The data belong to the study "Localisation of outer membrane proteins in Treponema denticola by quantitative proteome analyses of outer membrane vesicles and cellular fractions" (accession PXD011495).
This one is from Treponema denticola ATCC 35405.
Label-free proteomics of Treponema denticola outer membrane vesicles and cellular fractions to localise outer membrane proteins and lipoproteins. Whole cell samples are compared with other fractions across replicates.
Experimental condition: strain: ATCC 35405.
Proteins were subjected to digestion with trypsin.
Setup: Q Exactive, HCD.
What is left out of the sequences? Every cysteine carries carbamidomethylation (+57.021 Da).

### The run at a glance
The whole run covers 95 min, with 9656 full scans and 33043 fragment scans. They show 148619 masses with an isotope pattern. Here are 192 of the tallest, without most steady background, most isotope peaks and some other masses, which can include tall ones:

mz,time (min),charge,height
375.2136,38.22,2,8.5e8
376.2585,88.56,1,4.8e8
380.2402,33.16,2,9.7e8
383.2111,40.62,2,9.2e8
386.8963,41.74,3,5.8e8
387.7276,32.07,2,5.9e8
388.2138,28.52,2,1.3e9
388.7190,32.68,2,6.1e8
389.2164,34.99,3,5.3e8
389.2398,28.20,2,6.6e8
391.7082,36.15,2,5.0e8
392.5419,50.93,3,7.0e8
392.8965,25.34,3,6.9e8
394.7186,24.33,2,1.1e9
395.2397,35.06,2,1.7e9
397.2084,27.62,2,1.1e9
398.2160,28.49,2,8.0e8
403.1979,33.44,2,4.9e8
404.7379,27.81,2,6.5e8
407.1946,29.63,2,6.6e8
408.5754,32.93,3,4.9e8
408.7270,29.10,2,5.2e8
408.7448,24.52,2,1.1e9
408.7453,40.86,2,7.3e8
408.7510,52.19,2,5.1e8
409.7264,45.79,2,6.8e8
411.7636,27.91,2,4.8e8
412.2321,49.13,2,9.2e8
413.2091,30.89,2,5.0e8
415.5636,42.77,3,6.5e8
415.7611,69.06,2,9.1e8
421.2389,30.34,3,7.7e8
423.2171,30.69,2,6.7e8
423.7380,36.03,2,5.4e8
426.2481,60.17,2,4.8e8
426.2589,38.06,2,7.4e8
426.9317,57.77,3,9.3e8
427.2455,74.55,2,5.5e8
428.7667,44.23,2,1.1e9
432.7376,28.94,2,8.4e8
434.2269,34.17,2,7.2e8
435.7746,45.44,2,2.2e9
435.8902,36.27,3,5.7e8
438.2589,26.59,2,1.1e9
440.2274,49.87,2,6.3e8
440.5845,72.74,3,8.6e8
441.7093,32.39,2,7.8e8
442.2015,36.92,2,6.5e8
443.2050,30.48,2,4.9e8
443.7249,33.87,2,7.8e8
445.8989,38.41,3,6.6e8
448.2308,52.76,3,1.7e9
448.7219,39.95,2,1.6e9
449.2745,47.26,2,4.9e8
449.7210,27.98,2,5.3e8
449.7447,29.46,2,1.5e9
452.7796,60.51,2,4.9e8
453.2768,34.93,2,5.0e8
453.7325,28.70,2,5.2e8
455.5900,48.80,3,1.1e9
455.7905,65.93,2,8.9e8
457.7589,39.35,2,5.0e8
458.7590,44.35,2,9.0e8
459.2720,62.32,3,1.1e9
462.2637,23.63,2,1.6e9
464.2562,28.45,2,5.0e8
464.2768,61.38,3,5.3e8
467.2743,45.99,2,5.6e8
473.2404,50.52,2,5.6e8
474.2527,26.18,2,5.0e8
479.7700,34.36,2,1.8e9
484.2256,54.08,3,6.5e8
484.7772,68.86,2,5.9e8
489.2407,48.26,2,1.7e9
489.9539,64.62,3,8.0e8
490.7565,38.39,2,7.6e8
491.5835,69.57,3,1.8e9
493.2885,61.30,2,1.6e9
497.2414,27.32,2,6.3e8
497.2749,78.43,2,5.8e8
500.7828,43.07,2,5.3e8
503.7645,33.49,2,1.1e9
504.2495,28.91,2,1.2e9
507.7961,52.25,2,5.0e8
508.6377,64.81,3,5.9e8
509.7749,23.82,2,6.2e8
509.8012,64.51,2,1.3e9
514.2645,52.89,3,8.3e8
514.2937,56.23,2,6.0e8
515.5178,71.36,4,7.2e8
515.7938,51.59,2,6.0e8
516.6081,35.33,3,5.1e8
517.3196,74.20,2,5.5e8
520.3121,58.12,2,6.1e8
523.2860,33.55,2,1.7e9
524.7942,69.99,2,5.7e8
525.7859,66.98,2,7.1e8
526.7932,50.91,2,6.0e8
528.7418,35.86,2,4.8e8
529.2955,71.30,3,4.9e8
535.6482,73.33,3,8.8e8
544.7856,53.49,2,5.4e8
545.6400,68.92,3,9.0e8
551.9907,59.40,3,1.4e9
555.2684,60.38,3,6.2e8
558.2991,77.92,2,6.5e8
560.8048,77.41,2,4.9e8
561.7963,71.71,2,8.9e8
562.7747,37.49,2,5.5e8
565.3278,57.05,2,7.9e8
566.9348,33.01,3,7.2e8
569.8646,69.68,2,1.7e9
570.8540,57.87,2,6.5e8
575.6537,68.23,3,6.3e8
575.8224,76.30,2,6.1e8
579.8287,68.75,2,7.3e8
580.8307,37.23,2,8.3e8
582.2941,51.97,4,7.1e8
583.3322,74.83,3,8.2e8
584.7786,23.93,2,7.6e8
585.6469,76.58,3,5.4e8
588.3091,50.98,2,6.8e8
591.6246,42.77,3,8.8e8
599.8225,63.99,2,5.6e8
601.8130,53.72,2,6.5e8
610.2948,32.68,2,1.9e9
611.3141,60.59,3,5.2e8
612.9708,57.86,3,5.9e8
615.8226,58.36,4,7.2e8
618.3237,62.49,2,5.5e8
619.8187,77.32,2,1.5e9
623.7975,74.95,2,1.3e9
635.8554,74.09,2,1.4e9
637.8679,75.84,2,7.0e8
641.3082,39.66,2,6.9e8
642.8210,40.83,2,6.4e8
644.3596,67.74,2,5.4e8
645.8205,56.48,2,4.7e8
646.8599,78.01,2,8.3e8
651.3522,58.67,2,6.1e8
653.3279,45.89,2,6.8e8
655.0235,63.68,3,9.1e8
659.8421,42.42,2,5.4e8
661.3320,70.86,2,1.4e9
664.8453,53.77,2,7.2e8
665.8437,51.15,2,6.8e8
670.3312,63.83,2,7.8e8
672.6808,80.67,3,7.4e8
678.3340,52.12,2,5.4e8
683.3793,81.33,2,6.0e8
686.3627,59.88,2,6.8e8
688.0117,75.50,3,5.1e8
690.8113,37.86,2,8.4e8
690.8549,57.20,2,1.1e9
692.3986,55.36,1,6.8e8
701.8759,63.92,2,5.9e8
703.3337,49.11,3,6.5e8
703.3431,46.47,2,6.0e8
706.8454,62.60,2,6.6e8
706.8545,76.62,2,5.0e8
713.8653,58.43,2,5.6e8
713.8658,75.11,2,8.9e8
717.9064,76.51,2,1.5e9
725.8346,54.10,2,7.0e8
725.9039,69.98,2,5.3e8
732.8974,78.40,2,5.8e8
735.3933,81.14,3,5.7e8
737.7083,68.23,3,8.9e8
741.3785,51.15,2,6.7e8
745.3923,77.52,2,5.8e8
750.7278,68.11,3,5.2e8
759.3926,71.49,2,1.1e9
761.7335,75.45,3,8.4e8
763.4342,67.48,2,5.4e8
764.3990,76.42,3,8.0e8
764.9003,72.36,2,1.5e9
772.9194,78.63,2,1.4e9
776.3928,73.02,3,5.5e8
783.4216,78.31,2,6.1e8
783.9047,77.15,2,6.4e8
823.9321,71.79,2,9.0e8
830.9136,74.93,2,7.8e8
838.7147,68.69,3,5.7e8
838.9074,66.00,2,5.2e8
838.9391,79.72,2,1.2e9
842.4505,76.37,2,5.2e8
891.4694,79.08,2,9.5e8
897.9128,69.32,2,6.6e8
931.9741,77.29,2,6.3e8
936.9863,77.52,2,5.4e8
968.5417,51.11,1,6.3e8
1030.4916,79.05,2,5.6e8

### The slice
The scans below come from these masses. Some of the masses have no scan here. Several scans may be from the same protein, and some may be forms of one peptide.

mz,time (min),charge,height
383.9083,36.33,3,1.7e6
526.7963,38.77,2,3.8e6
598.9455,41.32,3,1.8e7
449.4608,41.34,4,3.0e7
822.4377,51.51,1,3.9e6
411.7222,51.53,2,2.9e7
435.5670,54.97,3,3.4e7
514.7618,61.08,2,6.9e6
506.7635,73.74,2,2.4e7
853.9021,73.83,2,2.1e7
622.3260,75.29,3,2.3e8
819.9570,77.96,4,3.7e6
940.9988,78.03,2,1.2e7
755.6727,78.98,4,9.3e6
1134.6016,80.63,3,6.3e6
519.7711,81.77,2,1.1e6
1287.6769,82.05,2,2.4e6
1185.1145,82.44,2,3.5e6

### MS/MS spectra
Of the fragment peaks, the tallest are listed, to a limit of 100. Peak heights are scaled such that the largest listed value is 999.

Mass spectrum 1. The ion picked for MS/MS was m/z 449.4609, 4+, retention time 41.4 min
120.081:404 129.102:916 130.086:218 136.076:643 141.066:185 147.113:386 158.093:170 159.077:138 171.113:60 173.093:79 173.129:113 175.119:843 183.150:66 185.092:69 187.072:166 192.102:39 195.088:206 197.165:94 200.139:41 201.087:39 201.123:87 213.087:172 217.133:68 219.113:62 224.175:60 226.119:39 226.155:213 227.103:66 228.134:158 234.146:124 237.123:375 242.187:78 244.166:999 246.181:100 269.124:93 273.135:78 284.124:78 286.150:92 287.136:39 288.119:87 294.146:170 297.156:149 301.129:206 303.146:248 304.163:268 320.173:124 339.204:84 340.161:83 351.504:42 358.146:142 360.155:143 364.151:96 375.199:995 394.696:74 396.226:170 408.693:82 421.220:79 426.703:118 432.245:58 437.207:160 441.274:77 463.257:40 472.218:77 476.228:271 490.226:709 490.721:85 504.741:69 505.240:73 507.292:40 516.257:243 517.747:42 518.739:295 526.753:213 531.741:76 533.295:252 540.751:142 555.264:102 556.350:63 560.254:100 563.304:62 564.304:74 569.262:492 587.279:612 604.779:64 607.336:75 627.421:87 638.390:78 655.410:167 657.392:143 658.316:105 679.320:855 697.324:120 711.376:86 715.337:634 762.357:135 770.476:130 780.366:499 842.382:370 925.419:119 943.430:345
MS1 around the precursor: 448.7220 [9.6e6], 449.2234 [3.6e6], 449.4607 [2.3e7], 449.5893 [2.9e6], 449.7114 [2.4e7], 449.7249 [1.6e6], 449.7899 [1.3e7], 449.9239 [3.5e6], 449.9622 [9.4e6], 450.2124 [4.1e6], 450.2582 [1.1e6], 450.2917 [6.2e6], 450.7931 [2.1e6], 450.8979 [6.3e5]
ID: TYRPFDYHGAPDAER
Confidence: 99%
Could also be: nothing close
Fragment assignments:
mz,ion
120.081,imm. F
136.076,imm. Y
158.093,y1-17
159.077,int. DA-28
173.093,int. AE-28
175.119,y1
185.092,int. PD-28
187.072,int. DA
195.088,int. HG
201.087,int. AE
213.087,int. PD
226.119,int. GAP
237.123,a2
273.135,int. YH-28
284.124,int. APD
286.150,y2-18
287.136,y2-17
294.146,y5^2+
301.129,int. YH
304.163,y2
320.173,int. YR
360.155,int. PFD
375.199,y3
421.220,b3
426.703,y8^2+
472.218,b7^2+
490.226,y4
516.257,int. RPFD
531.741,b8-18^2+
540.751,b8^2+
560.254,b9-18^2+
569.262,b9^2+
587.279,y5
604.779,b10^2+
658.316,y6
697.324,y7-18
715.337,y7
762.357,b6-18
780.366,b6
925.419,b7-18
943.430,b7
Likely interfering peptide: KLNLSVPK, charge 2, m/z 449.79; its peaks: y1 147.113, b2 242.187, y2 244.166, b5 556.350, b6 655.410, y6 657.392, y7 770.476

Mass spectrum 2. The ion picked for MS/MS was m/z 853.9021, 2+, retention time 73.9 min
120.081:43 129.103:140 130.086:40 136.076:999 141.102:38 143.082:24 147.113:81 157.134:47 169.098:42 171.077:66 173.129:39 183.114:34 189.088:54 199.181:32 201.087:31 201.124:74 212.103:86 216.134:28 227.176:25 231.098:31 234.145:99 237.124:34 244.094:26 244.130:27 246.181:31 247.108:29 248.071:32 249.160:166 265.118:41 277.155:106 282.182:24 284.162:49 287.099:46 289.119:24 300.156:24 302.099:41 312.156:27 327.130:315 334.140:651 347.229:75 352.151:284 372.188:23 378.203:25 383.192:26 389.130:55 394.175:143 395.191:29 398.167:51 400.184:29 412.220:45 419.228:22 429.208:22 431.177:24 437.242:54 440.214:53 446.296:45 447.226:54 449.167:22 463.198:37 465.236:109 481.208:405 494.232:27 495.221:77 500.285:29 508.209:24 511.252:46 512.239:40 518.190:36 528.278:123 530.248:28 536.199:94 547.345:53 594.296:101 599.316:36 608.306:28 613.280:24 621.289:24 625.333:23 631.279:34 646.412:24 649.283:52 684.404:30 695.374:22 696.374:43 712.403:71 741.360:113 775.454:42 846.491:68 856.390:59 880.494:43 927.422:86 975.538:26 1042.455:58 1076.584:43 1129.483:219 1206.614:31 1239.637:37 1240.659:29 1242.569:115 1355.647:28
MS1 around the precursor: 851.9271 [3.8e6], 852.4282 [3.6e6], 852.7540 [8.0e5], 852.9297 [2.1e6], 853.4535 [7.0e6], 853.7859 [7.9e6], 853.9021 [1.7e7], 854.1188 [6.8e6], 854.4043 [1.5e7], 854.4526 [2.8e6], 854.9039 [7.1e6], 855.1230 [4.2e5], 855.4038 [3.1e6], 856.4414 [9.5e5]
ID: STYLISDADFISCSK
Confidence: 99%
Could also be: nothing close
Fragment assignments:
mz,ion
120.081,imm. F
129.103,y1-18
130.086,y1-17
136.076,imm. Y
147.113,y1
171.077,b2-18
173.129,int. IS-28
183.114,int. IS-18
189.088,b2
199.181,int. LI-28
201.124,int. IS
216.134,y2-18
227.176,int. LI
234.145,y2
237.124,int. TY-28
247.108,int. TY-18
248.071,int. SC
249.160,int. YL-28
265.118,int. TY
277.155,int. YL
302.099,int. DAD
334.140,b3-18
352.151,b3
378.203,int. TYL
389.130,int. SDAD
394.175,y3
437.242,a4
447.226,b4-18
449.167,int. DADF
463.198,y4-18
465.236,b4
481.208,y4
594.296,y5
613.280,y11-17^2+
741.360,y6
856.390,y7
927.422,y8
1042.455,y9
1129.483,y10
1242.569,y11
1355.647,y12

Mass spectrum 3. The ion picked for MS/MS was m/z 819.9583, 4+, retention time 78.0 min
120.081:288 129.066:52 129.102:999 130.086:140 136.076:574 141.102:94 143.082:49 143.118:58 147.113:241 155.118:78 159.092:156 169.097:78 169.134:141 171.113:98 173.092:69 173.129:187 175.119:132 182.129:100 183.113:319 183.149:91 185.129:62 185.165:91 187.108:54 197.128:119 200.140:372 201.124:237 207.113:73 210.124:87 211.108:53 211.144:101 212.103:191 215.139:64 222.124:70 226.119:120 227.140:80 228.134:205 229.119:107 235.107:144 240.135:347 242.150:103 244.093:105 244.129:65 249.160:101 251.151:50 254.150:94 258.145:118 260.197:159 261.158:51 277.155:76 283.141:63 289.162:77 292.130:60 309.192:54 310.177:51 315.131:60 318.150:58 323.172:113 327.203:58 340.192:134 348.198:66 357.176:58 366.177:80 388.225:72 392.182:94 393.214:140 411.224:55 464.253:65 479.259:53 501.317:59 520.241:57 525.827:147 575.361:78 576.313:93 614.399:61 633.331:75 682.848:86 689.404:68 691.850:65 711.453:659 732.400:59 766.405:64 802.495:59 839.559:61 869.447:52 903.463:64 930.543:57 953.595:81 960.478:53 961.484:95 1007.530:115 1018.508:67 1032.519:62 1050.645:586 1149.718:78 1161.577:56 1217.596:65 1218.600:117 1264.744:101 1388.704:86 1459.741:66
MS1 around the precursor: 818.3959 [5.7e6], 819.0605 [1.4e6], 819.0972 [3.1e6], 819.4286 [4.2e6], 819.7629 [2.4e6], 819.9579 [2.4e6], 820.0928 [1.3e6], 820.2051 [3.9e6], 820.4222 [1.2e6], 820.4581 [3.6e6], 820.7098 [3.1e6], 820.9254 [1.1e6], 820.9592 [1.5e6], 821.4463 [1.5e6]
ID: EKGSLYEPLHLDILGAYIDVPNKPLIVGGR
Confidence: 90%
Could also be: nothing close
Fragment assignments:
mz,ion
136.076,imm. Y
175.119,y1
240.135,b2-18
242.150,int. LGA
258.145,b2
289.162,y3
292.130,int. GAY
327.203,int. IVGG
366.177,int. HLD
388.225,y4
392.182,int. YID
479.259,int. LHLD
501.317,y5
525.827,y10^2+
575.361,y11^2+
576.313,int. PLHLD
614.399,y6
682.848,b12-18^2+
689.404,y13^2+
691.850,b12^2+
711.453,y7
839.559,y8
953.595,y9
1050.645,y10
1149.718,y11
1264.744,y12

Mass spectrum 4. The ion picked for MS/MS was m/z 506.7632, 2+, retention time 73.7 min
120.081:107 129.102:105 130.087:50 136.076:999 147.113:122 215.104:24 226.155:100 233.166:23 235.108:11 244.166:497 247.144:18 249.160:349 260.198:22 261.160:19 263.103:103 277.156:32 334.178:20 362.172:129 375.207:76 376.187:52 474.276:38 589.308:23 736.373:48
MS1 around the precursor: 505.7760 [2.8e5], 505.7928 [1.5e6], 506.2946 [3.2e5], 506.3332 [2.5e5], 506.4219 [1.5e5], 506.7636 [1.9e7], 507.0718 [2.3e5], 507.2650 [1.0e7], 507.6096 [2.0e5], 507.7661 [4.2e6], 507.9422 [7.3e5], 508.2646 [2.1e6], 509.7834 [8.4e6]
ID: YLFDVMPK
Confidence: 99%
Could also be: nothing close
Fragment assignments:
mz,ion
120.081,imm. F
129.102,y1-18
130.087,y1-17
136.076,imm. Y
147.113,y1
215.104,int. DV
226.155,y2-18
233.166,int. LF-28
235.108,int. FD-28
244.166,y2
249.160,a2
261.160,int. LF
263.103,int. FD
277.156,b2
362.172,int. FDV
375.207,y3
376.187,int. LFD
474.276,y4
589.308,y5
736.373,y6

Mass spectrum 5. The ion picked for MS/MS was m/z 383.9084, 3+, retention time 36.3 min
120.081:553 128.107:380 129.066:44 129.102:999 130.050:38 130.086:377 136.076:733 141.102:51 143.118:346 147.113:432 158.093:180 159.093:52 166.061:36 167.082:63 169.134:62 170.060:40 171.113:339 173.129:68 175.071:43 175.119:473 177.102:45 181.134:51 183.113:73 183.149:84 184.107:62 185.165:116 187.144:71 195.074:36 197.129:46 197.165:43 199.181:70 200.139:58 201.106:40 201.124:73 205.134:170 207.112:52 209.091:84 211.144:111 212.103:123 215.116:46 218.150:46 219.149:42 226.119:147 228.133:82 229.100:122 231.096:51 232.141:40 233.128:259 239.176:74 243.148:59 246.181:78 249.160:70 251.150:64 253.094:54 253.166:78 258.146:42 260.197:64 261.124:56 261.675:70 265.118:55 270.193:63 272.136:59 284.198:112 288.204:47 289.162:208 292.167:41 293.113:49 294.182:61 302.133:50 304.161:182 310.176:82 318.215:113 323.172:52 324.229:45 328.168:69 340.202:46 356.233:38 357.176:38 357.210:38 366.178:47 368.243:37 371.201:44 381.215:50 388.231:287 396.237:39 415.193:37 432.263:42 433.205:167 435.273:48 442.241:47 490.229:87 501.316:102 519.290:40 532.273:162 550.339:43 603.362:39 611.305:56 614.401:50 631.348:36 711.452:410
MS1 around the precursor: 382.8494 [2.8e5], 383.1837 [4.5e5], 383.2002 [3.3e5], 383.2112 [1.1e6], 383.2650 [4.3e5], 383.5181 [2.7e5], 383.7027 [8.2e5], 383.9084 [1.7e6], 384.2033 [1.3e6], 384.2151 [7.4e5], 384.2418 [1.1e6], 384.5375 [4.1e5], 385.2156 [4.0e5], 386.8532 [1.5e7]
Compared with scan 3, this peptide measures about 2127.10 Da lighter. The peaks in common include scan 3's y1, y3, y4, y5, y6 and y7.
ID: VPNKPLIVGGR
Confidence: 99%
Could also be: nothing close
Fragment assignments:
mz,ion
158.093,y1-17
169.134,a2
175.119,y1
197.129,b2
215.116,y2-17
232.141,y2
272.136,y3-17
289.162,y3
356.233,y7^2+
371.201,y4-17
388.231,y4
501.316,y5
519.290,b5-17
614.401,y6
711.452,y7

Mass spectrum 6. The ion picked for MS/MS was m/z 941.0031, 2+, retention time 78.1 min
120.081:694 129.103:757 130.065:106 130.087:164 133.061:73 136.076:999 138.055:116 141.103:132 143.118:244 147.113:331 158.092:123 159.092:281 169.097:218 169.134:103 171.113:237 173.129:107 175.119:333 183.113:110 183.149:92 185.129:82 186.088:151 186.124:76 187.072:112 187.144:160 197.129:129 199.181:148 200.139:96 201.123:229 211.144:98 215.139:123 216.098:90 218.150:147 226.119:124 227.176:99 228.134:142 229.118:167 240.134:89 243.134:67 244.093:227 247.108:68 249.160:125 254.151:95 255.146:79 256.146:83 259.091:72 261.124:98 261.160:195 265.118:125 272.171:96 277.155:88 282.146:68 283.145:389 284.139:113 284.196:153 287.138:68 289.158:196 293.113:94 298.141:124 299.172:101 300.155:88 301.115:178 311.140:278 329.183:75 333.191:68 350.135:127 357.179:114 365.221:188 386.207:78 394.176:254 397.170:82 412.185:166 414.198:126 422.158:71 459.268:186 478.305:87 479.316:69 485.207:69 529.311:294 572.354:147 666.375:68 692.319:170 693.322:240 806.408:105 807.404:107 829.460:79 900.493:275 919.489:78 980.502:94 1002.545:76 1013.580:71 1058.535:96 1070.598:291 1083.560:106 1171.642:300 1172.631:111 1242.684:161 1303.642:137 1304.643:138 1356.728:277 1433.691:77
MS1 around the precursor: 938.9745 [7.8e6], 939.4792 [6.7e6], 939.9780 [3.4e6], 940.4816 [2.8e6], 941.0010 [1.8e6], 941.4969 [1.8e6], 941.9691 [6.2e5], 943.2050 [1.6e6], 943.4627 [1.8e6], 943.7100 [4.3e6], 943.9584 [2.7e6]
ID: FYTINATGIAQEIGLGGR
Confidence: 99%
Could also be: nothing close
Fragment assignments:
mz,ion
120.081,imm. F
136.076,imm. Y
158.092,y1-17
175.119,y1
228.134,int. GLG
282.146,int. EIG-18
283.145,a2
284.196,int. IGL
287.138,int. NAT
299.172,int. INA
300.155,int. EIG
311.140,b2
329.183,int. TIN
394.176,b3-18
412.185,b3
459.268,y5
572.354,y6
693.322,b6-17
829.460,y8
900.493,y9
1013.580,y10
1070.598,y11
1171.642,y12
1242.684,y13
1356.728,y14

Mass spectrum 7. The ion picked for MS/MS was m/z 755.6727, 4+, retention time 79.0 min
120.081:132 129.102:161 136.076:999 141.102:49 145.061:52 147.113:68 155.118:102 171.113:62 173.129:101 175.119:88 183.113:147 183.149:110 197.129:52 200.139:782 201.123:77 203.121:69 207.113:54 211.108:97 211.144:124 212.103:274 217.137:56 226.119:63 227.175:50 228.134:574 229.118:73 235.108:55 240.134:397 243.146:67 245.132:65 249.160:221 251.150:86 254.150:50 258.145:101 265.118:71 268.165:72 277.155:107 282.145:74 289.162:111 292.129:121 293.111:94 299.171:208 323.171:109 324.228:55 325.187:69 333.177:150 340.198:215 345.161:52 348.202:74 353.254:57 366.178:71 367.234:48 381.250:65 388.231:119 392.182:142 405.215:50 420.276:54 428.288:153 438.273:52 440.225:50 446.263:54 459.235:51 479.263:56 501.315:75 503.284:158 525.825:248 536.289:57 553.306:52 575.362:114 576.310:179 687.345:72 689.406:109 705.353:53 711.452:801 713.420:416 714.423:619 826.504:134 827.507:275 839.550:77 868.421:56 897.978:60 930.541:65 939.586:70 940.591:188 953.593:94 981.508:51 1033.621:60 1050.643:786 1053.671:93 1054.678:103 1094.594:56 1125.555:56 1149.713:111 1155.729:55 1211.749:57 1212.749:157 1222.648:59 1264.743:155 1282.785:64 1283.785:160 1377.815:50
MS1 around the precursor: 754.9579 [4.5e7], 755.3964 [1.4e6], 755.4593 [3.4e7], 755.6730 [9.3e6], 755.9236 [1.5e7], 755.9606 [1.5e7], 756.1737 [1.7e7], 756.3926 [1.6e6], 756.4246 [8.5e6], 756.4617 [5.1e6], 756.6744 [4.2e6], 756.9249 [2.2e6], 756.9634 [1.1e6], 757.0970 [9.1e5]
Relative to scan 3, the neutral mass is about 257.14 Da lighter. The peaks in common include that scan's y7, y8, y9, y10, y10^2+, y11, y11^2+ and y12.
ID: GSLYEPLHLDILGAYIDVPNKPLIVGGR
Confidence: 99%
Could also be: nothing close
Fragment assignments:
mz,ion
136.076,imm. Y
145.061,b2
175.119,y1
240.134,b3-18
258.145,b3
289.162,y3
292.129,int. GAY
324.228,int. PLI
340.198,int. PNK
348.202,int. PLH
366.178,int. HLD
388.231,y4
392.182,int. YID
405.215,int. LGAY
420.276,y8^2+
440.225,b8-18^2+
479.263,int. LHLD
501.315,y5
525.825,y10^2+
575.362,y11^2+
576.310,int. PLHLD
711.452,y7
839.550,y8
953.593,y9
1033.621,y10-17
1050.643,y10
1125.555,b10
1149.713,y11
1264.743,y12
1377.815,y13
Likely interfering peptide: NLAGTLILPLGIGEK, charge 2, m/z 754.96; its peaks: y1 147.113, b2 228.134, b3 299.171, y3 333.177, y4 446.263, y5 503.284, y7 713.420, y8 826.504, y9 939.586

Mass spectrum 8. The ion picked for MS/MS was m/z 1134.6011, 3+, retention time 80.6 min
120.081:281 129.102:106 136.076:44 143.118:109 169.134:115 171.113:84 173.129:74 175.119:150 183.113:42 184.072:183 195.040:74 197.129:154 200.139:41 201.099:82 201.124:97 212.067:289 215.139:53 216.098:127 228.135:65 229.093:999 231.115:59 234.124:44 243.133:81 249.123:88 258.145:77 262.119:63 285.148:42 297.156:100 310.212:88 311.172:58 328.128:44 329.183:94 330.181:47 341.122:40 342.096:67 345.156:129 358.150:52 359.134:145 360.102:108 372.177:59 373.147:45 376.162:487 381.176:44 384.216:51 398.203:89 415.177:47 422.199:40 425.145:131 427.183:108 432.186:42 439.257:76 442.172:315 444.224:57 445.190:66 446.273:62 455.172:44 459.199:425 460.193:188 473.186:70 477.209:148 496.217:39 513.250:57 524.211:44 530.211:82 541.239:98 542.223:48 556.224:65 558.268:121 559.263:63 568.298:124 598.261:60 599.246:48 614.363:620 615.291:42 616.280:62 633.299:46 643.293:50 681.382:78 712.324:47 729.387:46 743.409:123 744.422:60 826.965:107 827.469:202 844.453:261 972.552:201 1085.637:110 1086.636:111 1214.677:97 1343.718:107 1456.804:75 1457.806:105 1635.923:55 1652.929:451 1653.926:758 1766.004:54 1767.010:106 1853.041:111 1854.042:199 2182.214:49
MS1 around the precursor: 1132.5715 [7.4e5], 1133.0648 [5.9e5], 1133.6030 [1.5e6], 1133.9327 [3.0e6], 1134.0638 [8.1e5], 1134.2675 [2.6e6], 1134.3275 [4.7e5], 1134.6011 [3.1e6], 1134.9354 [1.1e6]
ID: NNFTVGIEDDITNLSLPVLEEIKTEPAGTIR as its M+3 isotope
Confidence: 98%
Could also be: nothing close
Fragment assignments:
mz,ion
120.081,imm. F
143.118,int. GI-28
169.134,int. PV-28
171.113,int. GI
173.129,int. TV-28
175.119,y1
183.113,int. TV-18
197.129,int. PV
200.139,int. NL-28
201.099,a2
201.124,int. TV
212.067,b2-17
215.139,int. IT
216.098,int. TN
228.135,int. NL
229.093,b2
231.115,int. FT-18
234.124,int. NF-28
243.133,int. IE
249.123,int. FT
258.145,int. TVG
262.119,int. NF
310.212,int. LPV
311.172,int. ITN-18
329.183,int. ITN
342.096,int. EDD-18
358.150,b3-18
359.134,b3-17
360.102,int. EDD
372.177,int. LEE
376.162,b3
439.257,int. PVLE
445.190,int. DDIT
446.273,y4
459.199,b4-18
473.186,int. IEDD
477.209,b4
558.268,b5-18
568.298,int. PVLEE
614.363,y6
615.291,b6-18
633.299,b6
681.382,int. PVLEEI
743.409,y7
826.965,y15^2+
827.469,y15^2+ M+1
844.453,y8
972.552,y9
1085.637,y10
1086.636,y10 M+1
1214.677,y11
1343.718,y12
1456.804,y13
1457.806,y13 M+1
1652.929,y15
1653.926,y15 M+1
1766.004,y16
1767.010,y16 M+1
1853.041,y17
1854.042,y17 M+1

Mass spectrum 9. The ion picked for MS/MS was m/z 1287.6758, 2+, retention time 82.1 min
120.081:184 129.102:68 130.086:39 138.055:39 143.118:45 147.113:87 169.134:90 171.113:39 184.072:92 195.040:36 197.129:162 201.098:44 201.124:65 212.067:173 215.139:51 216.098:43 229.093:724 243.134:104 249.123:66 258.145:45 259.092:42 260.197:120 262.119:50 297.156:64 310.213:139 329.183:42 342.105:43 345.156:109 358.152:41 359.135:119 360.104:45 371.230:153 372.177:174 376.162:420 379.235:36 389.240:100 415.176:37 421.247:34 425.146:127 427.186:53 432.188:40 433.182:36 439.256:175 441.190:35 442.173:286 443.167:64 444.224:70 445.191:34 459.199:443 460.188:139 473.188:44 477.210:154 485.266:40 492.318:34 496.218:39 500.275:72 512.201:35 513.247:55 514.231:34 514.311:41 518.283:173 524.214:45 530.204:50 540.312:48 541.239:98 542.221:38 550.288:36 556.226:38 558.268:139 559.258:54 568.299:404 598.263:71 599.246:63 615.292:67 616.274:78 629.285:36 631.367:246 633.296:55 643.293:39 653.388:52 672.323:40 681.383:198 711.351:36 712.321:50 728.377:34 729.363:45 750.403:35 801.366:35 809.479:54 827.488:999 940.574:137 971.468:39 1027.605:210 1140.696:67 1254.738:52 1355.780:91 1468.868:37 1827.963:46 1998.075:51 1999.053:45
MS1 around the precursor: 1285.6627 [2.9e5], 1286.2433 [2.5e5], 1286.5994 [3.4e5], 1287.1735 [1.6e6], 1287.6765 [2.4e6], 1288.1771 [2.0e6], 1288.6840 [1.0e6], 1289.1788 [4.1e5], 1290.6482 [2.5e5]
ID: NNFTVGIEDDITNLSLPVLEEIK as its M+1 isotope
Confidence: 99%
Could also be: nothing close
Fragment assignments:
mz,ion
120.081,imm. F
129.102,y1-18
130.086,y1-17
143.118,int. GI-28
147.113,y1
169.134,int. PV-28
171.113,int. GI
197.129,int. PV
201.098,a2
201.124,int. TV
212.067,b2-17
215.139,int. IT
216.098,int. TN
229.093,b2
243.134,int. IE
249.123,int. FT
258.145,int. TVG
259.092,int. EE
260.197,y2
262.119,int. NF
310.213,int. LPV
329.183,int. ITN
358.152,b3-18
359.135,b3-17
360.104,int. EDD
371.230,y3-18
372.177,int. LEE
376.162,b3
389.240,y3
439.256,int. PVLE
445.191,int. DDIT
459.199,b4-18
460.188,b4-17
473.188,int. IEDD
477.210,b4
500.275,y4-18
518.283,y4
558.268,b5-18
568.299,int. PVLEE
615.292,b6-18
616.274,b6-17
631.367,y5
633.296,b6
681.383,int. PVLEEI
728.377,b7-18
729.363,b7-17
809.479,y7-18
827.488,y7
940.574,y8
1027.605,y9
1140.696,y10
1254.738,y11
1355.780,y12
1468.868,y13
1827.963,y16
1998.075,y18

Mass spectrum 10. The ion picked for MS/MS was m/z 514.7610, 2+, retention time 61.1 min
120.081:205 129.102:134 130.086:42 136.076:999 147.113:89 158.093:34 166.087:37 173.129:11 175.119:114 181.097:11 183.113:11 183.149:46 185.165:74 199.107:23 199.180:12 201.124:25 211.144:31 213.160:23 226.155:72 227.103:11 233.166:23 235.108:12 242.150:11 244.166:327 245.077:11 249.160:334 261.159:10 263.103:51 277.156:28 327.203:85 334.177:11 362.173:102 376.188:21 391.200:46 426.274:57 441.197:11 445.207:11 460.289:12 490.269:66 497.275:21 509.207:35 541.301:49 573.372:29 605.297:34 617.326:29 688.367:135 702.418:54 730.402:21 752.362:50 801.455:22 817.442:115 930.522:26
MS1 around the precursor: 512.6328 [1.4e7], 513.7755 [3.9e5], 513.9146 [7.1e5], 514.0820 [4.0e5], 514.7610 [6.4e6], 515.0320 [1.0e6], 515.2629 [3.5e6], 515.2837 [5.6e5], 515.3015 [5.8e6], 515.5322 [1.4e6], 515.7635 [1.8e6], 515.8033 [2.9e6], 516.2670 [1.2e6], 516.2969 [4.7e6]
Compared with scan 4, this peptide measures about 16.00 Da heavier. Recurring here: that scan's b2, y1 and y2. Shifted by that mass: scan 4's y3 to 391.200, y4 to 490.269, y5 to 605.297, y6 to 752.362.
ID: YLFDVM(ox)PK
Confidence: 99%
Could also be: nothing close
Fragment assignments:
mz,ion
120.081,imm. F
129.102,y1-18
130.086,y1-17
136.076,imm. Y
147.113,y1
226.155,y2-18
233.166,int. LF-28
235.108,int. FD-28
244.166,y2
249.160,a2
261.159,int. LF
263.103,int. FD
277.156,b2
327.203,y3-64
362.173,int. FDV
376.188,int. LFD
391.200,y3
426.274,y4-64
490.269,y4
509.207,int. FDVM(ox)
541.301,y5-64
605.297,y5
688.367,y6-64
752.362,y6
801.455,y7-64

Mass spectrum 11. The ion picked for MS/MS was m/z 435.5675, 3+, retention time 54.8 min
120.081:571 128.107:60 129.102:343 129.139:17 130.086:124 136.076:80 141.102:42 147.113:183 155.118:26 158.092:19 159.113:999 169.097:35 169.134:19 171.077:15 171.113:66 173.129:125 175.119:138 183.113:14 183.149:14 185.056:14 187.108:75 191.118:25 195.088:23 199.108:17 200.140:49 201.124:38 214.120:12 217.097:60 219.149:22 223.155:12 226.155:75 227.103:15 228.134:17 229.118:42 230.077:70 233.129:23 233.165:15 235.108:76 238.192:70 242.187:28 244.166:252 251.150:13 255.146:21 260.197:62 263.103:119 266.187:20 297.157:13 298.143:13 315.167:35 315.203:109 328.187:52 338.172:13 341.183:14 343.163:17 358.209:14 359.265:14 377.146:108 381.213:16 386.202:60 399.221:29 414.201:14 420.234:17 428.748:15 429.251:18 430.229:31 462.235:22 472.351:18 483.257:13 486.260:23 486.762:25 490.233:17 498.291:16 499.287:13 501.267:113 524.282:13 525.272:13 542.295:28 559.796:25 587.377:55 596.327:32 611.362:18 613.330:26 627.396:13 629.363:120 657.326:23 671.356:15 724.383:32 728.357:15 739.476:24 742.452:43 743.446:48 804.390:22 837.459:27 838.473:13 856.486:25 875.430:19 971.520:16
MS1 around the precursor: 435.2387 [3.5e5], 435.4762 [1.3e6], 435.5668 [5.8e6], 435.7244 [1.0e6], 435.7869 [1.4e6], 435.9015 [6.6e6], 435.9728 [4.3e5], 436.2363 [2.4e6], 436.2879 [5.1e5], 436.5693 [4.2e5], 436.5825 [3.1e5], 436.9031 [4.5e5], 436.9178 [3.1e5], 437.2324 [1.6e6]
ID: SVFDNLKADAPK
Confidence: 99%
Could also be: nothing close
Fragment assignments:
mz,ion
120.081,imm. F
129.102,y1-18
130.086,y1-17
147.113,y1
159.113,a2
169.097,b2-18
187.108,b2
200.140,int. KA
226.155,y2-18
228.134,int. NL
230.077,int. DN
235.108,int. FD-28
242.187,int. LK
244.166,y2
263.103,int. FD
315.167,int. KAD
315.203,y3
343.163,int. DNL
377.146,int. FDN
386.202,int. KADA
420.234,y8-17^2+
428.748,y8^2+
430.229,y4
483.257,y5-18
486.260,y9^2+
486.762,y9^2+ M+1
490.233,int. FDNL
501.267,y5
559.796,y10^2+
629.363,y6
742.452,y7
838.473,y8-18
856.486,y8
971.520,y9

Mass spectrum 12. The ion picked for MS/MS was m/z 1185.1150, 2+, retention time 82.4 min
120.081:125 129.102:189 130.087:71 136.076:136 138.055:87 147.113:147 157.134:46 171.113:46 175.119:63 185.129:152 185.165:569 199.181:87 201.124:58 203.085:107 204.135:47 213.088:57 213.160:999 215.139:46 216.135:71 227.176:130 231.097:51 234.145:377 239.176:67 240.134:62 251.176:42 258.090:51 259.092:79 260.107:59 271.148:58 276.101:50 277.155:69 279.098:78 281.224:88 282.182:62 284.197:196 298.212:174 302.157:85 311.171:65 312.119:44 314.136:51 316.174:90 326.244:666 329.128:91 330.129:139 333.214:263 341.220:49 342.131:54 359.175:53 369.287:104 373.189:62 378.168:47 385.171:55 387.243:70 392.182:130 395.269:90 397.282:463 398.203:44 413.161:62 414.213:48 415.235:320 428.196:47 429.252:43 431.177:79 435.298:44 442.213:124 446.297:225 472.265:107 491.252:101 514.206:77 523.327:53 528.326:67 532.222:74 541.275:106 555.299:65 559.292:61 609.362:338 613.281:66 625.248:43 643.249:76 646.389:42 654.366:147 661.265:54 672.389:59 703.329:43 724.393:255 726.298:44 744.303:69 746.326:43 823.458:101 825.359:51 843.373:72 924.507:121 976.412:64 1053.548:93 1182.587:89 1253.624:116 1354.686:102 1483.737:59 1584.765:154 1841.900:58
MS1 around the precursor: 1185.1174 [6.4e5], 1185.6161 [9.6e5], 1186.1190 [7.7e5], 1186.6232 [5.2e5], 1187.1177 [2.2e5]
ID: VIIAMGSITETAEETVDYLVSK
Confidence: 99%
Could also be: nothing close
Fragment assignments:
mz,ion
129.102,y1-18
130.087,y1-17
136.076,imm. Y
147.113,y1
157.134,int. IA-28
185.129,int. IA
185.165,a2
199.181,int. II-28
201.124,int. SI
203.085,int. AM
213.088,int. TE-18
213.160,b2
215.139,int. IT
216.135,y2-18
227.176,int. II
231.097,int. TE
234.145,y2
258.090,int. MGS-18
259.092,int. EE
260.107,int. AMG
276.101,int. MGS
277.155,int. YL
279.098,int. DY
298.212,int. IIA
312.119,int. AEE-18
326.244,b3
330.129,int. AEE
333.214,y3
369.287,a4
373.189,int. IAMG
378.168,int. VDY
392.182,int. DYL
397.282,b4
429.252,int. IIAM
431.177,int. ETAE
446.297,y4
491.252,int. VDYL
528.326,b5
609.362,y5
654.366,b7-18
724.393,y6
823.458,y7
924.507,y8
1053.548,y9
1182.587,y10
1253.624,y11
1354.686,y12
1584.765,y14
1841.900,y17

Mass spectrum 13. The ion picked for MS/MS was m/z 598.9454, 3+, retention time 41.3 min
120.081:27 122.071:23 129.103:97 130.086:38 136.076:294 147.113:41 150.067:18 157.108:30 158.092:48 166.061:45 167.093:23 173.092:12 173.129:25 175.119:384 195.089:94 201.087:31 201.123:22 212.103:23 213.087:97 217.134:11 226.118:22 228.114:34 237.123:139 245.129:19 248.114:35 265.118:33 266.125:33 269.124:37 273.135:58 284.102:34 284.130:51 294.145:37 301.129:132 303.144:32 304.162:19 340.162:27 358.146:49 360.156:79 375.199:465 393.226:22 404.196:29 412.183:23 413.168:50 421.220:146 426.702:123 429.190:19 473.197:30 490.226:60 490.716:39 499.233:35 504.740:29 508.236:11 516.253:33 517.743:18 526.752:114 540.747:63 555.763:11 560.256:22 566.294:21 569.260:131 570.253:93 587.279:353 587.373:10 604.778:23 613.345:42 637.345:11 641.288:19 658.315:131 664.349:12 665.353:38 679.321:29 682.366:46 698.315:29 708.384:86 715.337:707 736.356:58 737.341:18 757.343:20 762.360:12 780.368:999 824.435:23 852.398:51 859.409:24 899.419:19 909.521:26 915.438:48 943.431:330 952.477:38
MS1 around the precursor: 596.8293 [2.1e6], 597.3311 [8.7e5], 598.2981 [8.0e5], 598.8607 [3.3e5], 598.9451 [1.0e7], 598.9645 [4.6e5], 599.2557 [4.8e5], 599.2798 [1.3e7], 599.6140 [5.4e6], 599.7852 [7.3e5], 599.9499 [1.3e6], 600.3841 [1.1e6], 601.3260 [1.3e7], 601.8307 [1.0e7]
The same neutral mass as scan 1, in a different charge state and at about the same time. The peaks in common include scan 1's y2, y3, y4, y5, y5^2+, y6, y7 and y8^2+.
ID: TYRPFDYHGAPDAER
Confidence: 99%
Could also be: nothing close
Fragment assignments:
mz,ion
120.081,imm. F
136.076,imm. Y
157.108,y1-18
158.092,y1-17
167.093,int. HG-28
173.092,int. AE-28
175.119,y1
195.089,int. HG
201.087,int. AE
213.087,int. PD
217.134,int. PF-28
226.118,int. GAP
237.123,a2
245.129,int. PF
265.118,b2
266.125,int. HGA
273.135,int. YH-28
294.145,y5^2+
301.129,int. YH
304.162,y2
360.156,int. PFD
375.199,y3
393.226,a3
404.196,b3-17
413.168,int. PDAE
421.220,b3
426.702,y8^2+
429.190,int. YHGA
473.197,y4-17
490.226,y4
499.233,y9-18^2+
508.236,y9^2+
540.747,b8^2+
560.256,b9-18^2+
569.260,b9^2+
570.253,y5-17
587.279,y5
604.778,b10^2+
641.288,y6-17
658.315,y6
698.315,y7-17
715.337,y7
757.343,y13-17^2+
762.360,b6-18
780.368,b6
852.398,y8
915.438,a7
943.431,b7

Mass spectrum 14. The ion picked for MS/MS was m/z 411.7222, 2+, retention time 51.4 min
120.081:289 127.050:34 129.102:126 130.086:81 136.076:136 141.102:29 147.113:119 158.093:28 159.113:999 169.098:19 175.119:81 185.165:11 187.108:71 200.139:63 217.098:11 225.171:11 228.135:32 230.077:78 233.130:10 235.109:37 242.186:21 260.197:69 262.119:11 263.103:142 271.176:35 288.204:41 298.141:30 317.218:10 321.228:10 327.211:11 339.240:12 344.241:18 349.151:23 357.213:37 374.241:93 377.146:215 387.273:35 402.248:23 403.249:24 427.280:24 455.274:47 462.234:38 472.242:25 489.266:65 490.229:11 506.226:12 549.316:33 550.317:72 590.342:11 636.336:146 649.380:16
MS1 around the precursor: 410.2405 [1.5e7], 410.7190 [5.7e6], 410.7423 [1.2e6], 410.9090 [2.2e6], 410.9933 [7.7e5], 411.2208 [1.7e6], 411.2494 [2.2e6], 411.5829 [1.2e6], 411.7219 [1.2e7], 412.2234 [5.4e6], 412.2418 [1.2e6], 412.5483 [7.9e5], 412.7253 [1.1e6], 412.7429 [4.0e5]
Relative to scan 11, the neutral mass is about 482.25 Da lighter. Shared peaks include that scan's b2 and y1. Shifted by that mass: that scan's y7 to 260.197 (y2 here), y8 to 374.241 (y3 here), y9 to 489.266 (y4 here).
ID: SVFDNLK
Confidence: 85%
Could also be: nothing close
Fragment assignments:
mz,ion
120.081,imm. F
129.102,y1-18
130.086,y1-17
147.113,y1
159.113,a2
169.098,b2-18
187.108,b2
200.139,int. NL-28
228.135,int. NL
230.077,int. DN
235.109,int. FD-28
242.186,y2-18
260.197,y2
263.103,int. FD
357.213,y3-17
374.241,y3
377.146,int. FDN
472.242,y4-17
489.266,y4
490.229,int. FDNL
636.336,y5

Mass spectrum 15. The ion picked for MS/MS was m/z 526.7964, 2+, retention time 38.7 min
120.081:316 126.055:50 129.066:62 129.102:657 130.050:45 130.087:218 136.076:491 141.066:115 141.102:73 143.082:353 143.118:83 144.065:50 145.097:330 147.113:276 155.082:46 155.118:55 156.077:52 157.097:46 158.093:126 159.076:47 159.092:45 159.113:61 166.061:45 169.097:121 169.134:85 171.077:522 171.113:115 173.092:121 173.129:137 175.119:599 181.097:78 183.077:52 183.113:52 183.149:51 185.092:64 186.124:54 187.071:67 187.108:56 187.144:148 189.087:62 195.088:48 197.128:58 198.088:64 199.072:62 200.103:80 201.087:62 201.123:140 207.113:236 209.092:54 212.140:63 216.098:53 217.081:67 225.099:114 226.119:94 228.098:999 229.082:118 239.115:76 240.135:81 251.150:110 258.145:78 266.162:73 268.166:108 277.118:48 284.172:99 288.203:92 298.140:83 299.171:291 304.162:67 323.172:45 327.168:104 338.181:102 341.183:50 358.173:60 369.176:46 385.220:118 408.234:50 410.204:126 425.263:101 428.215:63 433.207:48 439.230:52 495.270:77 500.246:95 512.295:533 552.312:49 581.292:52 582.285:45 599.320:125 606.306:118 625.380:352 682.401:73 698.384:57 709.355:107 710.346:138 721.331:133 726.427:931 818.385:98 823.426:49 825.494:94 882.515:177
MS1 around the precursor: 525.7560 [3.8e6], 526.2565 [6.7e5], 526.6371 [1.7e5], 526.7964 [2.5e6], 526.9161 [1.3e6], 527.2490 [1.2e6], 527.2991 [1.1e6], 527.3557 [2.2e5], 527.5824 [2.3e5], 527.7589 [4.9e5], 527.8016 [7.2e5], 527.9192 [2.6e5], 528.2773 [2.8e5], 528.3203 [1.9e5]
ID: (+26)-SGGVTISHLR
Confidence: 85%
Could also be: nothing close
Fragment assignments:
mz,ion
143.082,a2
158.093,y1-17
171.077,b2
175.119,y1
200.103,a3
228.098,b3
240.135,int. GVT-18
258.145,int. GVT
288.203,y2
299.171,a4
327.168,b4
338.181,int. ISH
408.234,y3-17
410.204,b5-18
425.263,y3
428.215,b5
439.230,int. TISH
495.270,y4-17
512.295,y4
625.380,y5
726.427,y6
825.494,y7
882.515,y8

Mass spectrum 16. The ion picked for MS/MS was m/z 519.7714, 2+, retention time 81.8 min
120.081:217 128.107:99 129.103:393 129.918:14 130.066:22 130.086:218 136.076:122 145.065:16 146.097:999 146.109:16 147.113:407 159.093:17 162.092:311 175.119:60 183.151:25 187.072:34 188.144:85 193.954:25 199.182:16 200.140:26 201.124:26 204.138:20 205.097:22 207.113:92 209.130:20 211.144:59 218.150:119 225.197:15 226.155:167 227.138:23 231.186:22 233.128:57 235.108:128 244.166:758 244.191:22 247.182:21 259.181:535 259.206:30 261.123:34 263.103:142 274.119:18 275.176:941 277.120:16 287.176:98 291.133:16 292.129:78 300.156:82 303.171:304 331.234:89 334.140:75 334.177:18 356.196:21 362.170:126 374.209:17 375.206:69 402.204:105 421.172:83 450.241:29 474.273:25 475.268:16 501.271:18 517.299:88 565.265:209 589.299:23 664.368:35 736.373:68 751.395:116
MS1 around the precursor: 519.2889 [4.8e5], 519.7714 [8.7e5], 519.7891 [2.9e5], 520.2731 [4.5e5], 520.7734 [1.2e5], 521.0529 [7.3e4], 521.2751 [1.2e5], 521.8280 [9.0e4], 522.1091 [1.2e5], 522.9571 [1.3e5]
Relative to scan 4, this peptide measures about 26.02 Da heavier. Shared peaks include scan 4's y1, y2, y3, y4, y5 and y6. Shifted by that mass: scan 4's b2 to 303.171.
ID: (+26)-YLFDVMPK
Confidence: 90%
Could also be: nothing close
Fragment assignments:
mz,ion
120.081,imm. F
129.103,y1-18
130.086,y1-17
136.076,imm. Y
147.113,y1
162.092,a1
226.155,y2-18
227.138,y2-17
235.108,int. FD-28
244.166,y2
263.103,int. FD
275.176,a2
303.171,b2
362.170,int. FDV
375.206,y3
450.241,b3
474.273,y4
565.265,b4
589.299,y5
736.373,y6

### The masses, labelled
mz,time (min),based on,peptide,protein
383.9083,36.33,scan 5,VPNKPLIVGGR,Pyruvate-ferredoxin oxidoreductase (Q73KL9)
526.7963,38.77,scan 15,(+26)-SGGVTISHLR,Pyruvate-ferredoxin oxidoreductase (Q73KL9)
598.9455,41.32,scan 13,TYRPFDYHGAPDAER,Pyruvate-ferredoxin oxidoreductase (Q73KL9)
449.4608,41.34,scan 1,TYRPFDYHGAPDAER,Pyruvate-ferredoxin oxidoreductase (Q73KL9)
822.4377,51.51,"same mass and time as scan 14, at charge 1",SVFDNLK,Pyruvate-ferredoxin oxidoreductase (Q73KL9)
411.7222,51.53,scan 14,SVFDNLK,Pyruvate-ferredoxin oxidoreductase (Q73KL9)
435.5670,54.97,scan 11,SVFDNLKADAPK,Pyruvate-ferredoxin oxidoreductase (Q73KL9)
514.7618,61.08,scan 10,YLFDVM(ox)PK,Pyruvate-ferredoxin oxidoreductase (Q73KL9)
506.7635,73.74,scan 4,YLFDVMPK,Pyruvate-ferredoxin oxidoreductase (Q73KL9)
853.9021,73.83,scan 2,STYLISDADFISCSK,Pyruvate-ferredoxin oxidoreductase (Q73KL9)
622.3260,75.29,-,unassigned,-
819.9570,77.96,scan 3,EKGSLYEPLHLDILGAYIDVPNKPLIVGGR,Pyruvate-ferredoxin oxidoreductase (Q73KL9)
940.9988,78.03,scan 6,FYTINATGIAQEIGLGGR,Pyruvate-ferredoxin oxidoreductase (Q73KL9)
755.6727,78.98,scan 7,GSLYEPLHLDILGAYIDVPNKPLIVGGR,Pyruvate-ferredoxin oxidoreductase (Q73KL9)
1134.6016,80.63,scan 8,NNFTVGIEDDITNLSLPVLEEIKTEPAGTIR as its M+3 isotope,Pyruvate-ferredoxin oxidoreductase (Q73KL9)
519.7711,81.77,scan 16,(+26)-YLFDVMPK,Pyruvate-ferredoxin oxidoreductase (Q73KL9)
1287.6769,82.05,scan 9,NNFTVGIEDDITNLSLPVLEEIK as its M+1 isotope,Pyruvate-ferredoxin oxidoreductase (Q73KL9)
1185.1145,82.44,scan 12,VIIAMGSITETAEETVDYLVSK,Pyruvate-ferredoxin oxidoreductase (Q73KL9)

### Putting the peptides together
- Scans 1, 2, 3, 4, 5, 6, 7, 8, 9, 10, 11, 12, 13, 14, 15 and 16: 13 peptides of Pyruvate-ferredoxin oxidoreductase (TDE_2198, Q73KL9). These scans cover residues 257-293, 312-319, 332-361, 376-418, 459-468, 476-490 and 539-556 of its 1201 residues.